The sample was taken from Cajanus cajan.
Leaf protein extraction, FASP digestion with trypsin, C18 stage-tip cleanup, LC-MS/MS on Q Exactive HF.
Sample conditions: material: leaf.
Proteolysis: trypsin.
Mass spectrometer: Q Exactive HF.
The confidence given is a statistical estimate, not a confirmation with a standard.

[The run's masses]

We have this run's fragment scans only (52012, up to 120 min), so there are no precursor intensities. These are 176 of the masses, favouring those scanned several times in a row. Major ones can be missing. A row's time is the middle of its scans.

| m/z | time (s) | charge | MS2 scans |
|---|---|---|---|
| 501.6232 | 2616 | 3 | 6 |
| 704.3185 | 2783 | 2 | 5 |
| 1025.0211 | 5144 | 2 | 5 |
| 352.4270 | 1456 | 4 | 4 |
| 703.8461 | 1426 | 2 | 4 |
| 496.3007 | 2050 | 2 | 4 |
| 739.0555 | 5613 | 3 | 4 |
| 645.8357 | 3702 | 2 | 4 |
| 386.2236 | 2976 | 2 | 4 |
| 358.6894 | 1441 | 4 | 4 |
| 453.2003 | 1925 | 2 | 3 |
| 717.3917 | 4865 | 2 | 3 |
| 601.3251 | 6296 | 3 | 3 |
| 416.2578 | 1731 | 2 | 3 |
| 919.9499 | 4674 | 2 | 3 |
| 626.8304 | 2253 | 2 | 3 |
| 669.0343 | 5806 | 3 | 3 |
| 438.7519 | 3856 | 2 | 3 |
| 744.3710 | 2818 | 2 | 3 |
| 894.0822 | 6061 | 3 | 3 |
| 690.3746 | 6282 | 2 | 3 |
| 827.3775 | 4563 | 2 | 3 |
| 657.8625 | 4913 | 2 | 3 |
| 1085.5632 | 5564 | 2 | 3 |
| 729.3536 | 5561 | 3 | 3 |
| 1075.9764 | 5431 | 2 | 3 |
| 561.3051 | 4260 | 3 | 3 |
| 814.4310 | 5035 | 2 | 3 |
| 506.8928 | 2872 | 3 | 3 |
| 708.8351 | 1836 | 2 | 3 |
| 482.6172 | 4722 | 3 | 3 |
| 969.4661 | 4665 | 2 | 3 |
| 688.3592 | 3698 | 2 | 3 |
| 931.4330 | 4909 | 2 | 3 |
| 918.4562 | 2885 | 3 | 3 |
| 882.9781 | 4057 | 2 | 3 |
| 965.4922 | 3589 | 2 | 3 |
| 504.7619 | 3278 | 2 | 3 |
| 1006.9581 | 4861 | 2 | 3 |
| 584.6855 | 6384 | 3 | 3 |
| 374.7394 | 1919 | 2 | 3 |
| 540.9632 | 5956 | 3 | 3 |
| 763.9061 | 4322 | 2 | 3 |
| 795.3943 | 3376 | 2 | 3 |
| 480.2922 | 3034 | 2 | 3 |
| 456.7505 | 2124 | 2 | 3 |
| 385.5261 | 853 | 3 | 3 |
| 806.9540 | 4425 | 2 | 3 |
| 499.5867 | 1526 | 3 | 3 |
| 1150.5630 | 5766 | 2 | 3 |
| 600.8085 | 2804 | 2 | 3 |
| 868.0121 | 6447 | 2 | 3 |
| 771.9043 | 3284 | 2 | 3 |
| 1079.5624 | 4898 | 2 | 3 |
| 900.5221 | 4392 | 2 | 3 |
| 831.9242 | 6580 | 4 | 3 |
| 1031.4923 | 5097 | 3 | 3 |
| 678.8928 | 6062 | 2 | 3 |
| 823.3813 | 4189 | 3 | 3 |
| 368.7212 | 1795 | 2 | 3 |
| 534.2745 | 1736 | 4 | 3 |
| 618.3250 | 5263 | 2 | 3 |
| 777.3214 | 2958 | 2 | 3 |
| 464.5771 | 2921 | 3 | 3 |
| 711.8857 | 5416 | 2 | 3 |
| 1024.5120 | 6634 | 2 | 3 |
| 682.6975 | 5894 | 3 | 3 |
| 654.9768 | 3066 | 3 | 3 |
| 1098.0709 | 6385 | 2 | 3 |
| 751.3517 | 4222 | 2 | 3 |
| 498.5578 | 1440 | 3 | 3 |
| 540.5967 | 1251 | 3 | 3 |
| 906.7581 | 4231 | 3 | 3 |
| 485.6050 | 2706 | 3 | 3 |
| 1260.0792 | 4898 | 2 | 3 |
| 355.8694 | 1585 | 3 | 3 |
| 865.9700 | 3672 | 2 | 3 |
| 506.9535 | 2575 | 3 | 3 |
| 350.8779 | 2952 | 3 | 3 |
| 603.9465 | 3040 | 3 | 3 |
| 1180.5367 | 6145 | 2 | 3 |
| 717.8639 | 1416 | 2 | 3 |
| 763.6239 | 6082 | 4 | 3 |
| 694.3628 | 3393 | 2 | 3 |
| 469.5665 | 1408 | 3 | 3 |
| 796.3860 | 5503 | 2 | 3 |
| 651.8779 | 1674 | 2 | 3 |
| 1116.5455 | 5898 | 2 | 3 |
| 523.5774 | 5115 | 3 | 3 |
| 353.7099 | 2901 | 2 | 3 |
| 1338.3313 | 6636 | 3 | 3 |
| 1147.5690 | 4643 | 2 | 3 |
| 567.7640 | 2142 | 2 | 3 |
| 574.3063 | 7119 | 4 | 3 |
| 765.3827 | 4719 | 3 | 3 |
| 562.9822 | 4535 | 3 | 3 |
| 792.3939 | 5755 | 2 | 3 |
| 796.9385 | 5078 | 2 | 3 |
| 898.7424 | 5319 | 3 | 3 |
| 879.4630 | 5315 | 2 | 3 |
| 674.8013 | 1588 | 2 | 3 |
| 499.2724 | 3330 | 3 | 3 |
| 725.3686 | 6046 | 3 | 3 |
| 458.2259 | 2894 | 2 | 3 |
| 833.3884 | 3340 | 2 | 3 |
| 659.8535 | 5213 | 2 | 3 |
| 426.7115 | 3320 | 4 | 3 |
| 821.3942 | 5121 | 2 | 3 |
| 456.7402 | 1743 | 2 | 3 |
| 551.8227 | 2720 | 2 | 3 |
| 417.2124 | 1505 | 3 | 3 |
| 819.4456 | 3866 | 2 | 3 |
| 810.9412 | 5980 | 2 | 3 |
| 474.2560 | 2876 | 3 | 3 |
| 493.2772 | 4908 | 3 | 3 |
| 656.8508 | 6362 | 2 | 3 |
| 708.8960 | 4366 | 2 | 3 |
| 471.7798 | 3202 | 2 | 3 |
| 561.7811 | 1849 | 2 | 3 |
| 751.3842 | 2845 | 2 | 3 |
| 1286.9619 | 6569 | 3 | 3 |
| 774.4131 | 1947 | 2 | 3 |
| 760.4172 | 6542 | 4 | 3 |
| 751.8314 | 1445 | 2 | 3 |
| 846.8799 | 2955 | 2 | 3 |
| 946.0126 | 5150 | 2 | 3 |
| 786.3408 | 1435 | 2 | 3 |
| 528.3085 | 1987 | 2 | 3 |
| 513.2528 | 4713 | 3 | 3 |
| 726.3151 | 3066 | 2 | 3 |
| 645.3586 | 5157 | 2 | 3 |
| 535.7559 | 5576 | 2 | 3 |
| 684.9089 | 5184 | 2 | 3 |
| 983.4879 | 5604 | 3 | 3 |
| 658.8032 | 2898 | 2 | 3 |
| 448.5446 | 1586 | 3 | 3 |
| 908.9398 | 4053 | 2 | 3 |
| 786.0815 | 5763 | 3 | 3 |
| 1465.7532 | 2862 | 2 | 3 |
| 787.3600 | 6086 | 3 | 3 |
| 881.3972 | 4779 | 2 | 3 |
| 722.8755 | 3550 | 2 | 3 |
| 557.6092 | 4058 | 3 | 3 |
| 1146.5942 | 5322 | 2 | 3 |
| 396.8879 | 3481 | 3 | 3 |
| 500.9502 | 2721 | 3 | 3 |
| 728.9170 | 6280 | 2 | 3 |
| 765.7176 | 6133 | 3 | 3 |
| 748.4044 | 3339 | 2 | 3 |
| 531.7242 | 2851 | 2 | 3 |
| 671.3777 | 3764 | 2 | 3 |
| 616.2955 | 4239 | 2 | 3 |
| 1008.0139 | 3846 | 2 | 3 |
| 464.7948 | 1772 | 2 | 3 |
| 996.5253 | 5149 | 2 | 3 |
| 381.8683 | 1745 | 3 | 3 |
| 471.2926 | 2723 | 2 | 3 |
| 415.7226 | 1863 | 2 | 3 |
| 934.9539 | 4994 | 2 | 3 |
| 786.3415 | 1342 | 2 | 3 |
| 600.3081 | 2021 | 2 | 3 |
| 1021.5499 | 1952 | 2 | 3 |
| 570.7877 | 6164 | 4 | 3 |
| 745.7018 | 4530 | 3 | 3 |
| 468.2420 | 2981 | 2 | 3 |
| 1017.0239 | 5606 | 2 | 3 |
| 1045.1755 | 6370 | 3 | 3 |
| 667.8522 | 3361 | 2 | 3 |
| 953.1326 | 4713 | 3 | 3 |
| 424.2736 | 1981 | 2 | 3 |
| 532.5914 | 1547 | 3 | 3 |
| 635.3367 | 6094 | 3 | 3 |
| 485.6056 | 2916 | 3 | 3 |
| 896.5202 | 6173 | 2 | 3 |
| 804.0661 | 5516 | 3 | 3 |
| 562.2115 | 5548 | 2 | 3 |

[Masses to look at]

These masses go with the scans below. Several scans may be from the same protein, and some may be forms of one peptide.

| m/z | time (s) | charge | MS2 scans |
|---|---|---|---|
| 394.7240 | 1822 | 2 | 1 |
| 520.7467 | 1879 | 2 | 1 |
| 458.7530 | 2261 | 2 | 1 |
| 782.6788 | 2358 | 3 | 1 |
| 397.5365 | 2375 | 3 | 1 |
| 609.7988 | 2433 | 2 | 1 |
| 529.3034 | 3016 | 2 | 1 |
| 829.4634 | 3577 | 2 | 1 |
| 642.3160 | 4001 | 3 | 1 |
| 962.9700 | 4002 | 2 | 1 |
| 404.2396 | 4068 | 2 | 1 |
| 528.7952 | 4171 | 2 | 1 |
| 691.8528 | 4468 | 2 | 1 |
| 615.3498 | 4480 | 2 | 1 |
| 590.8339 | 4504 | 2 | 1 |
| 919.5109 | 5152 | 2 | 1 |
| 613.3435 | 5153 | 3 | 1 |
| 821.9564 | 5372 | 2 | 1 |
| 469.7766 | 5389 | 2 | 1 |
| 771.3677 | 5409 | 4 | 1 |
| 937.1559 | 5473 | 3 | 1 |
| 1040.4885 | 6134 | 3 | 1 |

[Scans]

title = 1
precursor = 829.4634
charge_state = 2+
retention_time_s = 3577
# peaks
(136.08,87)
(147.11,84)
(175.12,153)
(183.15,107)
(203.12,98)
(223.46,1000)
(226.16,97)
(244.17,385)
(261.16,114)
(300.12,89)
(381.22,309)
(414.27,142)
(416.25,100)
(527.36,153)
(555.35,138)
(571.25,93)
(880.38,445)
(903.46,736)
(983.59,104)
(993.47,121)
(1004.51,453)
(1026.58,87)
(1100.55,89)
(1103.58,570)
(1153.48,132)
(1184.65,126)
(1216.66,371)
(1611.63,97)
First choice: KVDVIVTPTTGMTAPK
Reliability: fairly confident
Assigned peaks: 903.46 [y9], 1103.58 [y11], 1004.51 [y10], 244.17 [y2], 1216.66 [y12], 527.36 [a5], 555.35 [b5], 416.25 [y4], 226.16 [y2-H2O], 147.11 [y1]

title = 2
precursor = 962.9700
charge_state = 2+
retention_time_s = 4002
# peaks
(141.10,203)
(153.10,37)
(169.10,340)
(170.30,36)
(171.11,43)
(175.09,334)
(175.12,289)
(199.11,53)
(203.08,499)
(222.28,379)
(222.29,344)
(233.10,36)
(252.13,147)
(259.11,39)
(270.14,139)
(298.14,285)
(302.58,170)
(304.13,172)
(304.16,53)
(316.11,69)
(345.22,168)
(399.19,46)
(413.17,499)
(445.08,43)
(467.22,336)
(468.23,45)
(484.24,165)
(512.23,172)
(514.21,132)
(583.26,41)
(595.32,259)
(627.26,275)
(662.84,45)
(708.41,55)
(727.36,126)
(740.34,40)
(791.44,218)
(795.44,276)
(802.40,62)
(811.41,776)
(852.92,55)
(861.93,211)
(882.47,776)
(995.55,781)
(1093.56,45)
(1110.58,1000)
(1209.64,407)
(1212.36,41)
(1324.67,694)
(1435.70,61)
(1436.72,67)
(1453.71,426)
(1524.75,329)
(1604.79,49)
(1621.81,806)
First choice: AMTPAEDVDLSSIKYER
Reliability: confident
Assigned peaks: 1110.58 [y9], 995.55 [y8], 882.47 [y7], 1324.67 [y11], 203.08 [b2], 413.17 [int. PAED], 1453.71 [y12], 1209.64 [y10], 169.10 [int. PA], 467.22 [y3], 175.09 [a2], 1524.75 [y13], 175.12 [y1], 298.14 [int. PAE], 795.44 [y6], 627.26 [int. PAEDVD], 595.32 [y4], 861.93 [y15²⁺], 141.10 [int. PA-CO], 304.13 [b3], 512.23 [int. PAEDV], 252.13 [int. TPA-H2O], 270.14 [int. TPA], 727.36 [y12²⁺], 316.11 [int. AED], 1435.70 [y12-H2O], 852.92 [y15-H2O²⁺], 708.41 [y5], 304.16 [y2], 199.11 [int. TP], 1604.79 [y14-NH3], 399.19 [int. TPAE], 662.84 [y11²⁺], 1093.56 [y9-NH3], 171.11 [int. TP-CO], 583.26 [b6-H2O], 233.10 [int. MT]

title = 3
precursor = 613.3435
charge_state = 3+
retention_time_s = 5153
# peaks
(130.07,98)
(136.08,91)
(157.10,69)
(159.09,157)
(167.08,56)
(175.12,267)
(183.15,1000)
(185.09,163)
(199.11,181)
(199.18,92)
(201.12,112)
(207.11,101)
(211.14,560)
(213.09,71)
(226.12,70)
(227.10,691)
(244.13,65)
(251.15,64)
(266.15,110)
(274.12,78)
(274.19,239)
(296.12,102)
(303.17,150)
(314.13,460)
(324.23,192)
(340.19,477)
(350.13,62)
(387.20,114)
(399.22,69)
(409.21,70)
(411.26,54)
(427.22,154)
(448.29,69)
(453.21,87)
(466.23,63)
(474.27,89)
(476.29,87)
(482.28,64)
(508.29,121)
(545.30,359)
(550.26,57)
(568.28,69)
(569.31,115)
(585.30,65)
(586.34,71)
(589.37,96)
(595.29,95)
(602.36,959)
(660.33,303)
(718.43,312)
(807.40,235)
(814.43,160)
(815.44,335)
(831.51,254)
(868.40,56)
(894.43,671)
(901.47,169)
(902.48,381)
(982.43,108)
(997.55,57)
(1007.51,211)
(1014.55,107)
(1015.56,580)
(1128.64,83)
First choice: NKPPAPLLISFDAAEVR
Reliability: confident
Assigned peaks: 894.43 [y8], 545.30 [y5], 718.43 [b7], 660.33 [y6], 175.12 [y1], 831.51 [b8], 274.19 [y2], 807.40 [y7], 1007.51 [y9], 324.23 [int. PLL], 303.17 [b6²⁺], 508.29 [b5], 266.15 [int. PPA], 589.37 [int. PPAPLL], 474.27 [y4], 476.29 [int. PPAPL], 226.12 [b2-NH3], 350.13 [int. SFD]

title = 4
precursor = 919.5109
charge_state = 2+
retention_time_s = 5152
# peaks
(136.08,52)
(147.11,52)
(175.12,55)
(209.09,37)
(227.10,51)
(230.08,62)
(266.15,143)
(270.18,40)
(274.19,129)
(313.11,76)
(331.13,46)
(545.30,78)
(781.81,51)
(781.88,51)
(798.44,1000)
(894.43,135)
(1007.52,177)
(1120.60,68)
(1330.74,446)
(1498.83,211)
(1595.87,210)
Same neutral mass as scan 3, in a different charge state and at about the same time. Recurring here: scan 3's y1, y2, y5, y8 and y9.
First choice: NKPPAPLLISFDAAEVR
Reliability: confident
Assigned peaks: 798.44 [y15²⁺], 1330.74 [y12], 1498.83 [y14], 1595.87 [y15], 1007.52 [y9], 266.15 [int. PPA], 894.43 [y8], 274.19 [y2], 545.30 [y5], 1120.60 [y10], 175.12 [y1]

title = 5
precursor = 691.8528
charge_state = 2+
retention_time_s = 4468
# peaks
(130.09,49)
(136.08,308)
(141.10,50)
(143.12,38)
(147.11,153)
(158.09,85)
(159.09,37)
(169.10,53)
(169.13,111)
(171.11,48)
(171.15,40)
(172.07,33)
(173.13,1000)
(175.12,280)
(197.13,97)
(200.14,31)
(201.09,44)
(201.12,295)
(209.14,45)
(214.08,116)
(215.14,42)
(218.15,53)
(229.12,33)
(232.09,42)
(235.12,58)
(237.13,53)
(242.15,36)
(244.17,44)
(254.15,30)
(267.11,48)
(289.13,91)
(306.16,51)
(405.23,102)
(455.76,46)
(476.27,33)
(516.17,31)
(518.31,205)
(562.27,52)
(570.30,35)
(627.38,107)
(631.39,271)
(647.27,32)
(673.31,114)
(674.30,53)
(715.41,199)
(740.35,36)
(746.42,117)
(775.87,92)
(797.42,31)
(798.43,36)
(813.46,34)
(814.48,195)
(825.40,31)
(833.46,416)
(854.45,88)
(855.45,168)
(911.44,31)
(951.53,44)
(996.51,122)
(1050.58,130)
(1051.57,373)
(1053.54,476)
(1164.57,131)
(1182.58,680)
First choice: TVEGYSDIIVMR
Reliability: confident
Assigned peaks: 173.13 [a2], 1182.58 [y10], 1053.54 [y9], 833.46 [y7], 136.08 [imm Y], 201.12 [b2], 175.12 [y1], 631.39 [y5], 518.31 [y4], 1164.57 [y10-H2O], 996.51 [y8], 746.42 [y6], 405.23 [y3], 289.13 [y2-NH3], 158.09 [y1-NH3], 306.16 [y2], 229.12 [int. VE]

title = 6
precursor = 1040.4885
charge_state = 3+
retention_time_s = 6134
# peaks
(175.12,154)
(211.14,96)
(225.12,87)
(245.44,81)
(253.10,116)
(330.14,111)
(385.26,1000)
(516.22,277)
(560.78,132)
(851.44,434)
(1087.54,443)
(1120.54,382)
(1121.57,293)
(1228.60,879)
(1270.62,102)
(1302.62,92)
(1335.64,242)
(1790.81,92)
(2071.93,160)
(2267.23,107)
First choice: unassigned

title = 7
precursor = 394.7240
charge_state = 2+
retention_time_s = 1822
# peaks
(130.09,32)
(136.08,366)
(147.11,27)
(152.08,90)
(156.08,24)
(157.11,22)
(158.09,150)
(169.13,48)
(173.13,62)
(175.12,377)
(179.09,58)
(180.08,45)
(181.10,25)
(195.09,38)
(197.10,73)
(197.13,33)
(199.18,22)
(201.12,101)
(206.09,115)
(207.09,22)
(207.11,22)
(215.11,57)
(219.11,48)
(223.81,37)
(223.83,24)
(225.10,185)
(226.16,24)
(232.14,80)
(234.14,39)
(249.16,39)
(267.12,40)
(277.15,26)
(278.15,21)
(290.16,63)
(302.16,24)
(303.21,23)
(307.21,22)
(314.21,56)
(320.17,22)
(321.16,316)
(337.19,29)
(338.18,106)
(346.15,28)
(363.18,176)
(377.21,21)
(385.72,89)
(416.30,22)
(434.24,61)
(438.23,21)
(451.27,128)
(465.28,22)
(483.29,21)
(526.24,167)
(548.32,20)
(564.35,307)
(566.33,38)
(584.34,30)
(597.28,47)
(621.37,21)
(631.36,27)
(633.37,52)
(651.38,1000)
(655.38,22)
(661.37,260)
First choice: unassigned

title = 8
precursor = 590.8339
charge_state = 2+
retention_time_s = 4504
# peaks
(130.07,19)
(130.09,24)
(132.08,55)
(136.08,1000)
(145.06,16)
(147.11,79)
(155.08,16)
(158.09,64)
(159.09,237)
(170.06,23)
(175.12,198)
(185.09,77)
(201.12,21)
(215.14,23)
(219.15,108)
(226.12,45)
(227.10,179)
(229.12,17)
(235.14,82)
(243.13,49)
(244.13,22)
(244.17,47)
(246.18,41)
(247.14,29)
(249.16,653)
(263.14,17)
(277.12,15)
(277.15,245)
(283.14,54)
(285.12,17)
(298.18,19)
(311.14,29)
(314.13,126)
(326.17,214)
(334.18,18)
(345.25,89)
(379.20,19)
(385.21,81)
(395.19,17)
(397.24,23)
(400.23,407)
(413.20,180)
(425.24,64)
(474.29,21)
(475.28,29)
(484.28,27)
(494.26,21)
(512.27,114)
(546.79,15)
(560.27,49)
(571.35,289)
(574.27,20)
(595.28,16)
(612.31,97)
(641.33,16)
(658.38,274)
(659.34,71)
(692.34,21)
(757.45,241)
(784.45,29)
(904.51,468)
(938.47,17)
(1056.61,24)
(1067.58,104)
First choice: IYFVSPEVVK
Reliability: confident
Assigned peaks: 136.08 [imm Y], 249.16 [a2], 904.51 [y8], 571.35 [y5], 658.38 [y6], 277.15 [b2], 757.45 [y7], 326.17 [int. PEV], 413.20 [int. VSPE], 227.10 [int. PE], 314.13 [int. SPE], 219.15 [int. FV-CO], 1067.58 [y9], 345.25 [y3], 147.11 [y1], 185.09 [int. SP], 425.24 [int. PEVV], 283.14 [int. YF-CO], 246.18 [y2], 311.14 [int. YF], 247.14 [int. FV], 130.09 [y1-NH3], 201.12 [int. EV-CO], 474.29 [y4], 334.18 [int. FVS], 229.12 [int. EV]

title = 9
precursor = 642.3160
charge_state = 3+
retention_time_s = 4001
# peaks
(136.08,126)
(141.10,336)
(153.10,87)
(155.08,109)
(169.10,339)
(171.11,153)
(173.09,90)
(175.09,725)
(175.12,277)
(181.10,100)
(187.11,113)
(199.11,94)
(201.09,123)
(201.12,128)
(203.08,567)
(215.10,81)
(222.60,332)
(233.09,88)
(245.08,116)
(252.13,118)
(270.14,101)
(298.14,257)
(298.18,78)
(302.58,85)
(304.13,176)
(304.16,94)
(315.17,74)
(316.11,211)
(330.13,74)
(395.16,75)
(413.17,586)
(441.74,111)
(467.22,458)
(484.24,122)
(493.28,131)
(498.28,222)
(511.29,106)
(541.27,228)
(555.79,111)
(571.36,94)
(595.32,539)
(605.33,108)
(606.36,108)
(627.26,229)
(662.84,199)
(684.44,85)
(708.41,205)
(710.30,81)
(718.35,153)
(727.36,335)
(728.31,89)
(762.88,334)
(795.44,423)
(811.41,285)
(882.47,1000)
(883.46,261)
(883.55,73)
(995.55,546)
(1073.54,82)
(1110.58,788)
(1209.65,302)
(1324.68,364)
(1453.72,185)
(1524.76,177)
The same neutral mass as scan 2, in a different charge state and at about the same time. Shared peaks include that scan's y8, y9, y10, y11, y11²⁺, y12, y12²⁺ and y13.
First choice: AMTPAEDVDLSSIKYER
Reliability: confident
Assigned peaks: 882.47 [y7], 1110.58 [y9], 175.09 [a2], 413.17 [int. PAED], 203.08 [b2], 995.55 [y8], 595.32 [y4], 467.22 [y3], 795.44 [y6], 1324.68 [y11], 169.10 [int. PA], 141.10 [int. PA-CO], 727.36 [y12²⁺], 762.88 [y13²⁺], 1209.65 [y10], 175.12 [y1], 298.14 [int. PAE], 627.26 [int. PAEDVD], 541.27 [y14³⁺], 498.28 [y8²⁺], 316.11 [int. AED], 708.41 [y5], 662.84 [y11²⁺], 1453.72 [y12], 1524.76 [y13], 304.13 [b3], 171.11 [int. TP-CO], 718.35 [y12-H2O²⁺], 201.12 [int. LS], 136.08 [imm Y], 201.09 [int. AE], 252.13 [int. TPA-H2O], 245.08 [int. ED], 187.11 [int. DV-CO], 555.79 [y9²⁺], 441.74 [y7²⁺], 605.33 [y10²⁺], 270.14 [int. TPA], 181.10 [int. TP-H2O], 304.16 [y2], 199.11 [int. TP], 173.09 [int. AE-CO], 233.09 [int. MT], 215.10 [int. DV], 330.13 [int. DVD]

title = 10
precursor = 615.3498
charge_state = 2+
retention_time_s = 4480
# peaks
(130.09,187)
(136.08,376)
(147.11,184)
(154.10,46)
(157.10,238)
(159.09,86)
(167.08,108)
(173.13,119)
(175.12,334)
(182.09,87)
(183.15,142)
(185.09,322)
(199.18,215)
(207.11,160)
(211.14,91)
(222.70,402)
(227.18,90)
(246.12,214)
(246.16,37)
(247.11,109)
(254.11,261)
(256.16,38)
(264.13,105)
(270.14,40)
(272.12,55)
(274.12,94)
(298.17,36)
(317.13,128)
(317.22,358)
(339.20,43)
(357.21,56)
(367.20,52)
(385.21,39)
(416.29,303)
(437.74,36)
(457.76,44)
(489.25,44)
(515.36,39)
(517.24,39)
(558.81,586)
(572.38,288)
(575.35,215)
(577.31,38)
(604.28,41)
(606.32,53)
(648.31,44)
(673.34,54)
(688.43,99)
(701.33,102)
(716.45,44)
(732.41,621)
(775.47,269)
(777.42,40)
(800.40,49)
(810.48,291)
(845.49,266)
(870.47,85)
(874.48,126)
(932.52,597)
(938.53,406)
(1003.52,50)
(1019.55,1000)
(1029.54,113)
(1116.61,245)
First choice: IPSSLC[+57.0215]GVVGLK
Reliability: confident
Assigned peaks: 1019.55 [y10], 732.41 [y7], 932.52 [y9], 558.81 [y11²⁺], 317.22 [y3], 185.09 [int. PS], 416.29 [y4], 572.38 [y6], 845.49 [y8], 254.11 [int. PSS-H2O], 1116.61 [y11], 157.10 [int. GV], 130.09 [y1-NH3], 147.11 [y1], 183.15 [a2], 317.13 [int. C[+57.0215]GV], 167.08 [int. PS-H2O], 211.14 [b2], 357.21 [a4], 272.12 [int. PSS], 367.20 [b4-H2O], 457.76 [y9-H2O²⁺], 385.21 [b4], 515.36 [y5], 256.16 [int. GVV], 298.17 [b3]

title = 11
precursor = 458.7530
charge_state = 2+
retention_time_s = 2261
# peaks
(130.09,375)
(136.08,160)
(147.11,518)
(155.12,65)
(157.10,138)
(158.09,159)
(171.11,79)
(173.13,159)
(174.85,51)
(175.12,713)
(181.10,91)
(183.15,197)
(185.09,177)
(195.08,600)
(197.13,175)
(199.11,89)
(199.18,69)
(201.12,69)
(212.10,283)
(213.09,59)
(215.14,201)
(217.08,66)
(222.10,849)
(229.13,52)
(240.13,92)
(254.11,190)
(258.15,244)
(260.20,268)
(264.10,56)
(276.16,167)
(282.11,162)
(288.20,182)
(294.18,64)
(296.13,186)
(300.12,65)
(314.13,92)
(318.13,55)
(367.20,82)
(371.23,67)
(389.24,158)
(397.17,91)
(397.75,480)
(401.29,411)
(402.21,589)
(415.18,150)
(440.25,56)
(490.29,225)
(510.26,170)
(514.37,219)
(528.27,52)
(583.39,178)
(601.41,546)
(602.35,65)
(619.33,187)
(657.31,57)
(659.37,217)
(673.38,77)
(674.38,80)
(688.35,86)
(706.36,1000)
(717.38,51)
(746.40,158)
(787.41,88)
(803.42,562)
First choice: LPSETLEK
Reliability: confident
Assigned peaks: 706.36 [y6], 402.21 [y7²⁺], 803.42 [y7], 147.11 [y1], 130.09 [y1-NH3], 258.15 [y2-H2O], 490.29 [y4], 183.15 [a2], 619.33 [y5], 296.13 [int. PSE-H2O], 510.26 [b5-H2O], 276.16 [y2], 389.24 [y3], 415.18 [int. PSET], 314.13 [int. PSE], 688.35 [y6-H2O], 371.23 [y3-H2O], 300.12 [int. SET-H2O], 657.31 [int. PSETLE], 318.13 [int. SET], 528.27 [b5]

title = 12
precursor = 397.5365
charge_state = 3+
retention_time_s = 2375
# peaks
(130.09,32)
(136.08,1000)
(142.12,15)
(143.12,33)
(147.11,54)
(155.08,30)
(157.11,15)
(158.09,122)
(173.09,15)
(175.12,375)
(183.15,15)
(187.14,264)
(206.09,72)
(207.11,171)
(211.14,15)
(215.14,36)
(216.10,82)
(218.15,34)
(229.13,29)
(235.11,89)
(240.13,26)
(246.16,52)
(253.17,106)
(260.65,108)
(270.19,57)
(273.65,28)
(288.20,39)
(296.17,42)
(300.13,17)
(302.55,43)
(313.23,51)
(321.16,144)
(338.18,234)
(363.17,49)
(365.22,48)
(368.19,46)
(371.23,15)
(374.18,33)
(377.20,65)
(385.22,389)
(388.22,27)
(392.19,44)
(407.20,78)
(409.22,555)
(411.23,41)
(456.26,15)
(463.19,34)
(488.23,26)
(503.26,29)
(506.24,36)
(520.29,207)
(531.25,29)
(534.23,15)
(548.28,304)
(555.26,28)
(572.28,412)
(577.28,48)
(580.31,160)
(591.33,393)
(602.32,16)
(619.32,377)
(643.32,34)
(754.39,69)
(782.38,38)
First choice: IRDYAYAYR
Reliability: confident
Assigned peaks: 136.08 [imm Y], 409.22 [y3], 572.28 [y4], 591.33 [a5], 385.22 [b3], 619.32 [b5], 175.12 [y1], 548.28 [b4], 338.18 [y2], 520.29 [a4], 207.11 [int. YA-CO], 321.16 [y2-NH3], 158.09 [y1-NH3], 253.17 [b2-NH3], 235.11 [int. YA], 754.39 [a6], 270.19 [b2], 368.19 [b3-NH3], 392.19 [y3-NH3], 782.38 [b6], 506.24 [int. RDYA], 643.32 [y5], 531.25 [b4-NH3], 555.26 [y4-NH3], 157.11 [y1-H2O]

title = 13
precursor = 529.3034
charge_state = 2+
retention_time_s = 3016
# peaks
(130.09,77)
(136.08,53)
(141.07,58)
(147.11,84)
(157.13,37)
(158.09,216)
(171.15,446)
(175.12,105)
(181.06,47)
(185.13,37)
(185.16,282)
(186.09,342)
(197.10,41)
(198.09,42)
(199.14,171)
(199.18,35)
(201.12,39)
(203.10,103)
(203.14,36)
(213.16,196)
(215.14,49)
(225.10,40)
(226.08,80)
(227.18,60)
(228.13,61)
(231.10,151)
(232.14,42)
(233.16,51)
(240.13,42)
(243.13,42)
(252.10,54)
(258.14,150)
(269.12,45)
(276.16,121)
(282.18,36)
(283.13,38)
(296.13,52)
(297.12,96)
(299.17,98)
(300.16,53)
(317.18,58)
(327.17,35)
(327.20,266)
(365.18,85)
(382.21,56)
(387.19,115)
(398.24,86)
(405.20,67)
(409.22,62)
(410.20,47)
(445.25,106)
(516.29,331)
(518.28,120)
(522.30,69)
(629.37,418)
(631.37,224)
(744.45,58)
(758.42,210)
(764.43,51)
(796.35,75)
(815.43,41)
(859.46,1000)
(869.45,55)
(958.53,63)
First choice: VVTELANVGR
Reliability: confident
Assigned peaks: 859.46 [y8], 171.15 [a2], 629.37 [y6], 186.09 [int. AN], 516.29 [y5], 158.09 [y1-NH3], 758.42 [y7], 199.14 [b2], 231.10 [int. TE], 445.25 [y4], 175.12 [y1], 203.10 [int. TE-CO], 299.17 [int. LAN], 398.24 [int. LANV], 958.53 [y9], 215.14 [int. EL-CO], 232.14 [y2], 243.13 [int. EL], 201.12 [int. VT], 185.13 [int. LA], 157.13 [int. LA-CO], 282.18 [b3-H2O]

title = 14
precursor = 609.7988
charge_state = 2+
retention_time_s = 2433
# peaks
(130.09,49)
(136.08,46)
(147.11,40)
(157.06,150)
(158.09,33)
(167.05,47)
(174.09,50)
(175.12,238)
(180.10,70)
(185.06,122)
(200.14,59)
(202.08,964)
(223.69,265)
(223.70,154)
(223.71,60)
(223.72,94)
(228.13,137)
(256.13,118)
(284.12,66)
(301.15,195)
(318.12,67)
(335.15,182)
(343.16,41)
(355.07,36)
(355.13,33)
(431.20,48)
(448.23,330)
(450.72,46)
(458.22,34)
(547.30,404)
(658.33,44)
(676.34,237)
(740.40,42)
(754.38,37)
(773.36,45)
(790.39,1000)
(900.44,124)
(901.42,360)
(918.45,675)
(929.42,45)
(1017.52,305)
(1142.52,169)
First choice: SNVQNEVLC[+57.0215]R
Reliability: confident
Assigned peaks: 790.39 [y6], 202.08 [b2], 918.45 [y7], 547.30 [y4], 901.42 [y7-NH3], 448.23 [y3], 1017.52 [y8], 175.12 [y1], 676.34 [y5], 301.15 [b3], 335.15 [y2], 228.13 [int. VQ], 900.44 [y7-H2O], 185.06 [b2-NH3], 318.12 [y2-NH3], 284.12 [b3-NH3], 200.14 [int. VQ-CO], 174.09 [a2], 431.20 [y3-NH3], 450.72 [y7-H2O²⁺], 773.36 [y6-NH3], 658.33 [y5-H2O], 343.16 [int. NEV], 158.09 [y1-NH3]

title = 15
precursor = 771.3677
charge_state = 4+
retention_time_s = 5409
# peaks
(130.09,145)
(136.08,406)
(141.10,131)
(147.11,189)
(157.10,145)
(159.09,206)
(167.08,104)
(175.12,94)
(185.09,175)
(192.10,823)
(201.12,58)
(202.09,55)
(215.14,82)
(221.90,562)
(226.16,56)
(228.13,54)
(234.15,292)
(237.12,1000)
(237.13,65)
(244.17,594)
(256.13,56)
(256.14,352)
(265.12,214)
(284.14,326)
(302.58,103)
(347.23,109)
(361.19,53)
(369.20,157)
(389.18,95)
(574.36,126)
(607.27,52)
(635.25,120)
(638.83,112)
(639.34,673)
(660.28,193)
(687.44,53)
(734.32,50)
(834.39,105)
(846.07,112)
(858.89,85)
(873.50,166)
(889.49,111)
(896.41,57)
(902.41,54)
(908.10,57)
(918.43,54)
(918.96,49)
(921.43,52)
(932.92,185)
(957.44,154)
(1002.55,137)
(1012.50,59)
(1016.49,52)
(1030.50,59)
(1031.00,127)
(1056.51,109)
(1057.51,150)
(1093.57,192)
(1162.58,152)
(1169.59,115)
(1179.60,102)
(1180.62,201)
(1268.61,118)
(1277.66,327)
First choice: YTPWFNDVHSTEVSD[+14.0157]KC[+57.0215]EDALNLLSK
Reliability: doubtful
Could also be: YTPWFNDVHSTE[+14.0157]VSDKC[+57.0215]EDALNLLSK - doubtful; YTPWFNDVHSTEVSDK[+14.0157]C[+57.0215]EDALNLLSK - doubtful
Assigned peaks, taking the likeliest candidate: 237.12 [a2], 136.08 [imm Y], 234.15 [y2], 265.12 [b2], 159.09 [imm W], 660.28 [int. PWFND], 147.11 [y1], 873.50 [y8], 1162.58 [y10], 130.09 [y1-NH3], 1002.55 [y9], 1031.00 [y18²⁺ M+1], 574.36 [y5], 347.23 [y3], 1030.50 [y18²⁺], 687.44 [y6]

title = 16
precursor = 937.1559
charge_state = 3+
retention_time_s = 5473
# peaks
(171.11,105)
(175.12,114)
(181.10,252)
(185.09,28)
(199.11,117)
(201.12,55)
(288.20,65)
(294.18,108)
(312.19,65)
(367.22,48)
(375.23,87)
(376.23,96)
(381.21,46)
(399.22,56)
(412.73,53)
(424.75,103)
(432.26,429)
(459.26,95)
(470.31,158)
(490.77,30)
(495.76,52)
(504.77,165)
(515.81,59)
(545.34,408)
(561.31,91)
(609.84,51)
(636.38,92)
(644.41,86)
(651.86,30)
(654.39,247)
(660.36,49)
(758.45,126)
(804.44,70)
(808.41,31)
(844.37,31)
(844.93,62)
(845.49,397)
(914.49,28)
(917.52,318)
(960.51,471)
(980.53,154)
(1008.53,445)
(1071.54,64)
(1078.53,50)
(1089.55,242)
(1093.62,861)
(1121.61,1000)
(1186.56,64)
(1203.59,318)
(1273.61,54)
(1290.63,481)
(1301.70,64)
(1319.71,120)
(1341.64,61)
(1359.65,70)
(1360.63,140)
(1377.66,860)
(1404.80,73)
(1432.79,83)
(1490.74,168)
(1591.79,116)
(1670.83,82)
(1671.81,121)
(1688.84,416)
First choice: ISLRPSPPC[+57.0215]LPTLSSNEDSNVLGSLR
Reliability: confident
Assigned peaks: 1121.61 [b10], 1093.62 [a10], 1377.66 [y13], 1290.63 [y12], 960.51 [y9], 1008.53 [b9], 432.26 [y4], 1688.84 [y16], 545.34 [y5], 845.49 [y8], 1203.59 [y11], 181.10 [int. PT-H2O], 654.39 [b6], 1089.55 [y10], 1490.74 [y14], 504.77 [b9²⁺], 470.31 [b4], 980.53 [a9], 1360.63 [y13-NH3], 758.45 [y7], 1671.81 [y16-NH3], 1319.71 [b12], 199.11 [int. PT], 1591.79 [y15], 175.12 [y1], 294.18 [int. LPT-H2O], 171.11 [int. LG], 424.75 [b8²⁺], 376.23 [b7²⁺], 636.38 [b6-H2O], 561.31 [b10²⁺], 375.23 [y3], 644.41 [y6], 1432.79 [b13], 1670.83 [y16-H2O], 1404.80 [a13], 1359.65 [y13-H2O], 312.19 [int. LPT], 288.20 [y2], 1071.54 [y10-H2O], 1186.56 [y11-NH3], 1301.70 [b12-H2O], 844.93 [y16²⁺], 399.22 [int. PTLS], 201.12 [b2], 1273.61 [y12-NH3], 495.76 [b9-H2O²⁺], 609.84 [b11²⁺], 1078.53 [y20²⁺], 660.36 [b12²⁺], 367.22 [b7-H2O²⁺], 185.09 [int. PS]

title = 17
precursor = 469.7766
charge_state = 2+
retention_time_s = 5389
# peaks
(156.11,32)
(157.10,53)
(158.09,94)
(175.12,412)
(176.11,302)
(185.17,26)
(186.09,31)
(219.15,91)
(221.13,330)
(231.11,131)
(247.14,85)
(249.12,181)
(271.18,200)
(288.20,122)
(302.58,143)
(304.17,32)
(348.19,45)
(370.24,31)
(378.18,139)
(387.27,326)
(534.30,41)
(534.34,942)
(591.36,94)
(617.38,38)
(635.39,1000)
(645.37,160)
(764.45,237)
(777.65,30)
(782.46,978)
First choice: GVFTFVLR
Reliability: confident
Assigned peaks: 635.39 [y5], 782.46 [y6], 534.34 [y4], 175.12 [y1], 221.13 [int. FT-CO], 387.27 [y3], 271.18 [y2-NH3], 249.12 [int. FT], 231.11 [int. FT-H2O], 288.20 [y2], 158.09 [y1-NH3], 219.15 [int. VF-CO], 247.14 [int. VF], 157.10 [b2], 348.19 [int. VFT], 617.38 [y5-H2O], 304.17 [b3], 370.24 [y3-NH3]

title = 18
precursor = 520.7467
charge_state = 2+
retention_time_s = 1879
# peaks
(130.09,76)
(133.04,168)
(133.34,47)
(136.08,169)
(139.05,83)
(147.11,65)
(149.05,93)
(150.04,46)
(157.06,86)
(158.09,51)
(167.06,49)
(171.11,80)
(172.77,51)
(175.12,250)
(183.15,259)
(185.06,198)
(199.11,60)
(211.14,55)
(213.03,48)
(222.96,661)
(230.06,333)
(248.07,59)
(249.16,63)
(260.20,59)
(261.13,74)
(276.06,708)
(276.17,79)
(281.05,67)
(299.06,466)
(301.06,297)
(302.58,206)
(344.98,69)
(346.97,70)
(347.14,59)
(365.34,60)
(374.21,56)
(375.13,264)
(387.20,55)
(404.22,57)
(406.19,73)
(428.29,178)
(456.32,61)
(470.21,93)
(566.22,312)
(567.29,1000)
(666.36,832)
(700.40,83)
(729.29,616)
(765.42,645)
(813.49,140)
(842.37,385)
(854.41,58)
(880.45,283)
First choice: C[+57.0215]DVVYQTR
Reliability: confident
Assigned peaks: 567.29 [y4], 666.36 [y5], 276.06 [b2], 765.42 [y6], 880.45 [y7], 375.13 [b3], 175.12 [y1], 136.08 [imm Y], 133.04 [a1], 276.17 [y2], 248.07 [a2], 347.14 [a3], 404.22 [y3], 374.21 [y6-H2O²⁺], 387.20 [y3-NH3], 158.09 [y1-NH3]

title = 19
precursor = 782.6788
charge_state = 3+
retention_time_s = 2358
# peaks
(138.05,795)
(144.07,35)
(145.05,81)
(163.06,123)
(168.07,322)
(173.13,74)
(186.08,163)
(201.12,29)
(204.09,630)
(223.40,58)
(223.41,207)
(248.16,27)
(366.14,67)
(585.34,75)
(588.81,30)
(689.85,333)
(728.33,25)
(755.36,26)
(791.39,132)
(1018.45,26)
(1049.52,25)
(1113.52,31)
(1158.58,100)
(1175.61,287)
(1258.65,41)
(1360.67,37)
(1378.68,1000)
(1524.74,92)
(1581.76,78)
First choice: unknown

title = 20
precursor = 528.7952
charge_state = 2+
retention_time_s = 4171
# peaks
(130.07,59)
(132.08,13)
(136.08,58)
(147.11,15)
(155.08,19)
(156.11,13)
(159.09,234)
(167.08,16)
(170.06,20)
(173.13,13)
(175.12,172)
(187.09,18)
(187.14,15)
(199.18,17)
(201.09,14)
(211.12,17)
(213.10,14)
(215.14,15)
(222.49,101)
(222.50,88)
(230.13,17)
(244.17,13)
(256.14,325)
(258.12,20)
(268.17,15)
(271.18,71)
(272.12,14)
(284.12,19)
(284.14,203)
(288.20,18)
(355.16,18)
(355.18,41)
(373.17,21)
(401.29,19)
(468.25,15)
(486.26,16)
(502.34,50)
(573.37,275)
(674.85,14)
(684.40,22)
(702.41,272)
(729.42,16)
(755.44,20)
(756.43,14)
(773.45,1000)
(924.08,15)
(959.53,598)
First choice: PWAEATILR
Reliability: confident
Assigned peaks: 773.45 [y7], 959.53 [y8], 256.14 [a2], 573.37 [y5], 702.41 [y6], 159.09 [imm W], 284.14 [b2], 175.12 [y1], 271.18 [y2-NH3], 502.34 [y4], 355.18 [b3], 684.40 [y6-H2O], 373.17 [int. AEAT], 258.12 [int. WA], 755.44 [y7-H2O], 401.29 [y3], 288.20 [y2], 230.13 [int. WA-CO], 215.14 [int. TI], 187.14 [int. TI-CO], 272.12 [int. AEA], 201.09 [int. AE], 756.43 [y7-NH3]

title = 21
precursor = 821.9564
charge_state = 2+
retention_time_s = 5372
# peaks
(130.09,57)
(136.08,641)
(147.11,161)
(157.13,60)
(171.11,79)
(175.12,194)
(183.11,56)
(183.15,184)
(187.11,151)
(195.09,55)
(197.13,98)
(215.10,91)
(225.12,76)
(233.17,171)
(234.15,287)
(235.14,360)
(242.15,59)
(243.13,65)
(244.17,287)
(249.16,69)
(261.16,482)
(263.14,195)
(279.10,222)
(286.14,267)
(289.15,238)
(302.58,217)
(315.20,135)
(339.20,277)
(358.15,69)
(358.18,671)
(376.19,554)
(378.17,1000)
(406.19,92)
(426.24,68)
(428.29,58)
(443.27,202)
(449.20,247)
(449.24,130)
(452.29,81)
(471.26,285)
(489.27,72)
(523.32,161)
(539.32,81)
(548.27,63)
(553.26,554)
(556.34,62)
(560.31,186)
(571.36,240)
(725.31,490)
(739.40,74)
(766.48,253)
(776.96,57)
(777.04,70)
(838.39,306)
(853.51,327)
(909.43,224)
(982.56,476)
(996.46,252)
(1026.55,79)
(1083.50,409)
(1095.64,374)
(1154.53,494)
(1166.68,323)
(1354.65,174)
First choice: VYDVAIESPLQLAPK
Reliability: confident
Assigned peaks: 378.17 [b3], 136.08 [imm Y], 982.56 [y9], 1095.64 [y10], 235.14 [a2], 853.51 [y8], 1166.68 [y11], 244.17 [y2], 339.20 [int. PLQ], 286.14 [int. DVA], 766.48 [y7], 449.20 [int. YDVA], 263.14 [b2], 147.11 [y1], 523.32 [int. PLQLA], 315.20 [y3], 452.29 [int. PLQL], 539.32 [y5-NH3], 426.24 [int. SPLQ], 548.27 [b5], 556.34 [y5], 428.29 [y4], 130.09 [y1-NH3]

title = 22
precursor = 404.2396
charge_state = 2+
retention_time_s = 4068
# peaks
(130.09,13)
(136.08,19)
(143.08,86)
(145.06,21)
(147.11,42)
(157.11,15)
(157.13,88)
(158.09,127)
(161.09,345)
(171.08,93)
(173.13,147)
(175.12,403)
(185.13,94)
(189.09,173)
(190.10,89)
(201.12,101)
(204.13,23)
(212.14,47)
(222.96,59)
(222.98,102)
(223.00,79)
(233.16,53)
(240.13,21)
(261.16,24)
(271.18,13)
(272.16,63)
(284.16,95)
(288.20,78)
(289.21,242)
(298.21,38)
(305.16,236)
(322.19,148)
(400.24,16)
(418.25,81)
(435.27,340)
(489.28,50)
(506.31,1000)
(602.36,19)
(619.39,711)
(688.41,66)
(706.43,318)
First choice: TSLALFR
Reliability: confident
Assigned peaks: 506.31 [y4], 619.39 [y5], 175.12 [y1], 161.09 [a2], 435.27 [y3], 706.43 [y6], 305.16 [y2-NH3], 189.09 [b2], 322.19 [y2], 173.13 [int. SL-CO], 158.09 [y1-NH3], 201.12 [int. SL], 284.16 [b3-H2O], 185.13 [int. LA], 171.08 [b2-H2O], 157.13 [int. LA-CO], 418.25 [y3-NH3], 688.41 [y6-H2O], 272.16 [int. SLA], 233.16 [int. LF-CO], 489.28 [y4-NH3], 298.21 [int. LAL], 261.16 [int. LF], 602.36 [y5-NH3], 157.11 [y1-H2O]

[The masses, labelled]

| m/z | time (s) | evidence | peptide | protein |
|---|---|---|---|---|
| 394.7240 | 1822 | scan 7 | no label | - |
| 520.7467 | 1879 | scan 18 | C[+57.0215]DVVYQTR | aspartate carbamoyltransferase (A0A151U2I2) |
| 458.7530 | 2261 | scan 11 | LPSETLEK | Threonine dehydratase (A0A151U378) |
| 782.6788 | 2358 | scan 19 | no label | - |
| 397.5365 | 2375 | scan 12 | IRDYAYAYR | Glutamyl-tRNA(Gln) amidotransferase subunit A (A0A151S121) |
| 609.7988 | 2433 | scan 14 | SNVQNEVLC[+57.0215]R | Threonine dehydratase (A0A151U378) |
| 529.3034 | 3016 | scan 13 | VVTELANVGR | Threonine dehydratase (A0A151U378) |
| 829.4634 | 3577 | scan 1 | KVDVIVTPTTGMTAPK | Glutamyl-tRNA(Gln) amidotransferase subunit A (A0A151S121) |
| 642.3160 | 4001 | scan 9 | AMTPAEDVDLSSIKYER | Glutamyl-tRNA(Gln) amidotransferase subunit A (A0A151S121) |
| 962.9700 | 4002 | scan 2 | AMTPAEDVDLSSIKYER | Glutamyl-tRNA(Gln) amidotransferase subunit A (A0A151S121) |
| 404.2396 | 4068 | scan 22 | TSLALFR | Glutamyl-tRNA(Gln) amidotransferase subunit A (A0A151S121) |
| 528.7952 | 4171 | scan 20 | PWAEATILR | Glutamyl-tRNA(Gln) amidotransferase subunit A (A0A151S121) |
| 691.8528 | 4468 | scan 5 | TVEGYSDIIVMR | aspartate carbamoyltransferase (A0A151U2I2) |
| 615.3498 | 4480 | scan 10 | IPSSLC[+57.0215]GVVGLK | Glutamyl-tRNA(Gln) amidotransferase subunit A (A0A151S121) |
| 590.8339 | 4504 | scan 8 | IYFVSPEVVK | aspartate carbamoyltransferase (A0A151U2I2) |
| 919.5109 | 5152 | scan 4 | NKPPAPLLISFDAAEVR | Glutamyl-tRNA(Gln) amidotransferase subunit A (A0A151S121) |
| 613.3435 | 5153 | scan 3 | NKPPAPLLISFDAAEVR | Glutamyl-tRNA(Gln) amidotransferase subunit A (A0A151S121) |
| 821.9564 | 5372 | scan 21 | VYDVAIESPLQLAPK | Threonine dehydratase (A0A151U378) |
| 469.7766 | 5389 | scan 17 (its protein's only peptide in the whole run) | GVFTFVLR | 60S acidic ribosomal protein P3 (A0A151R1T8) (rests on one peptide) |
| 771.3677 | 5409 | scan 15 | YTPWFNDVHSTEVSD[+14.0157]KC[+57.0215]EDALNLLSK (only a guess) | Glutamyl-tRNA(Gln) amidotransferase subunit A (A0A151S121), if the peptide is right |
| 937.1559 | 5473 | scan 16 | ISLRPSPPC[+57.0215]LPTLSSNEDSNVLGSLR | Glutamyl-tRNA(Gln) amidotransferase subunit A (A0A151S121) |
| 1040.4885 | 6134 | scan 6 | no label | - |

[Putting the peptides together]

- Scans 1, 2, 3, 4, 9, 10, 12, 16, 20 and 22: 8 peptides of Glutamyl-tRNA(Gln) amidotransferase subunit A (KK1_029864, A0A151S121). These scans cover residues 6-22, 130-138, 161-177, 307-318, 365-390, 470-476, 503-518 and 573-581 of its 607 residues. Scan 15 may belong here too.
- Scans 5, 8 and 18: 3 peptides of aspartate carbamoyltransferase (KK1_006063, A0A151U2I2). These scans cover residues 178-189, 267-276 and 305-312 of its 392 residues.
- Scans 11, 13, 14 and 21: 4 peptides of Threonine dehydratase (KK1_006362, A0A151U378). These scans cover residues 113-127, 161-168, 415-424 and 515-524 of its 601 residues.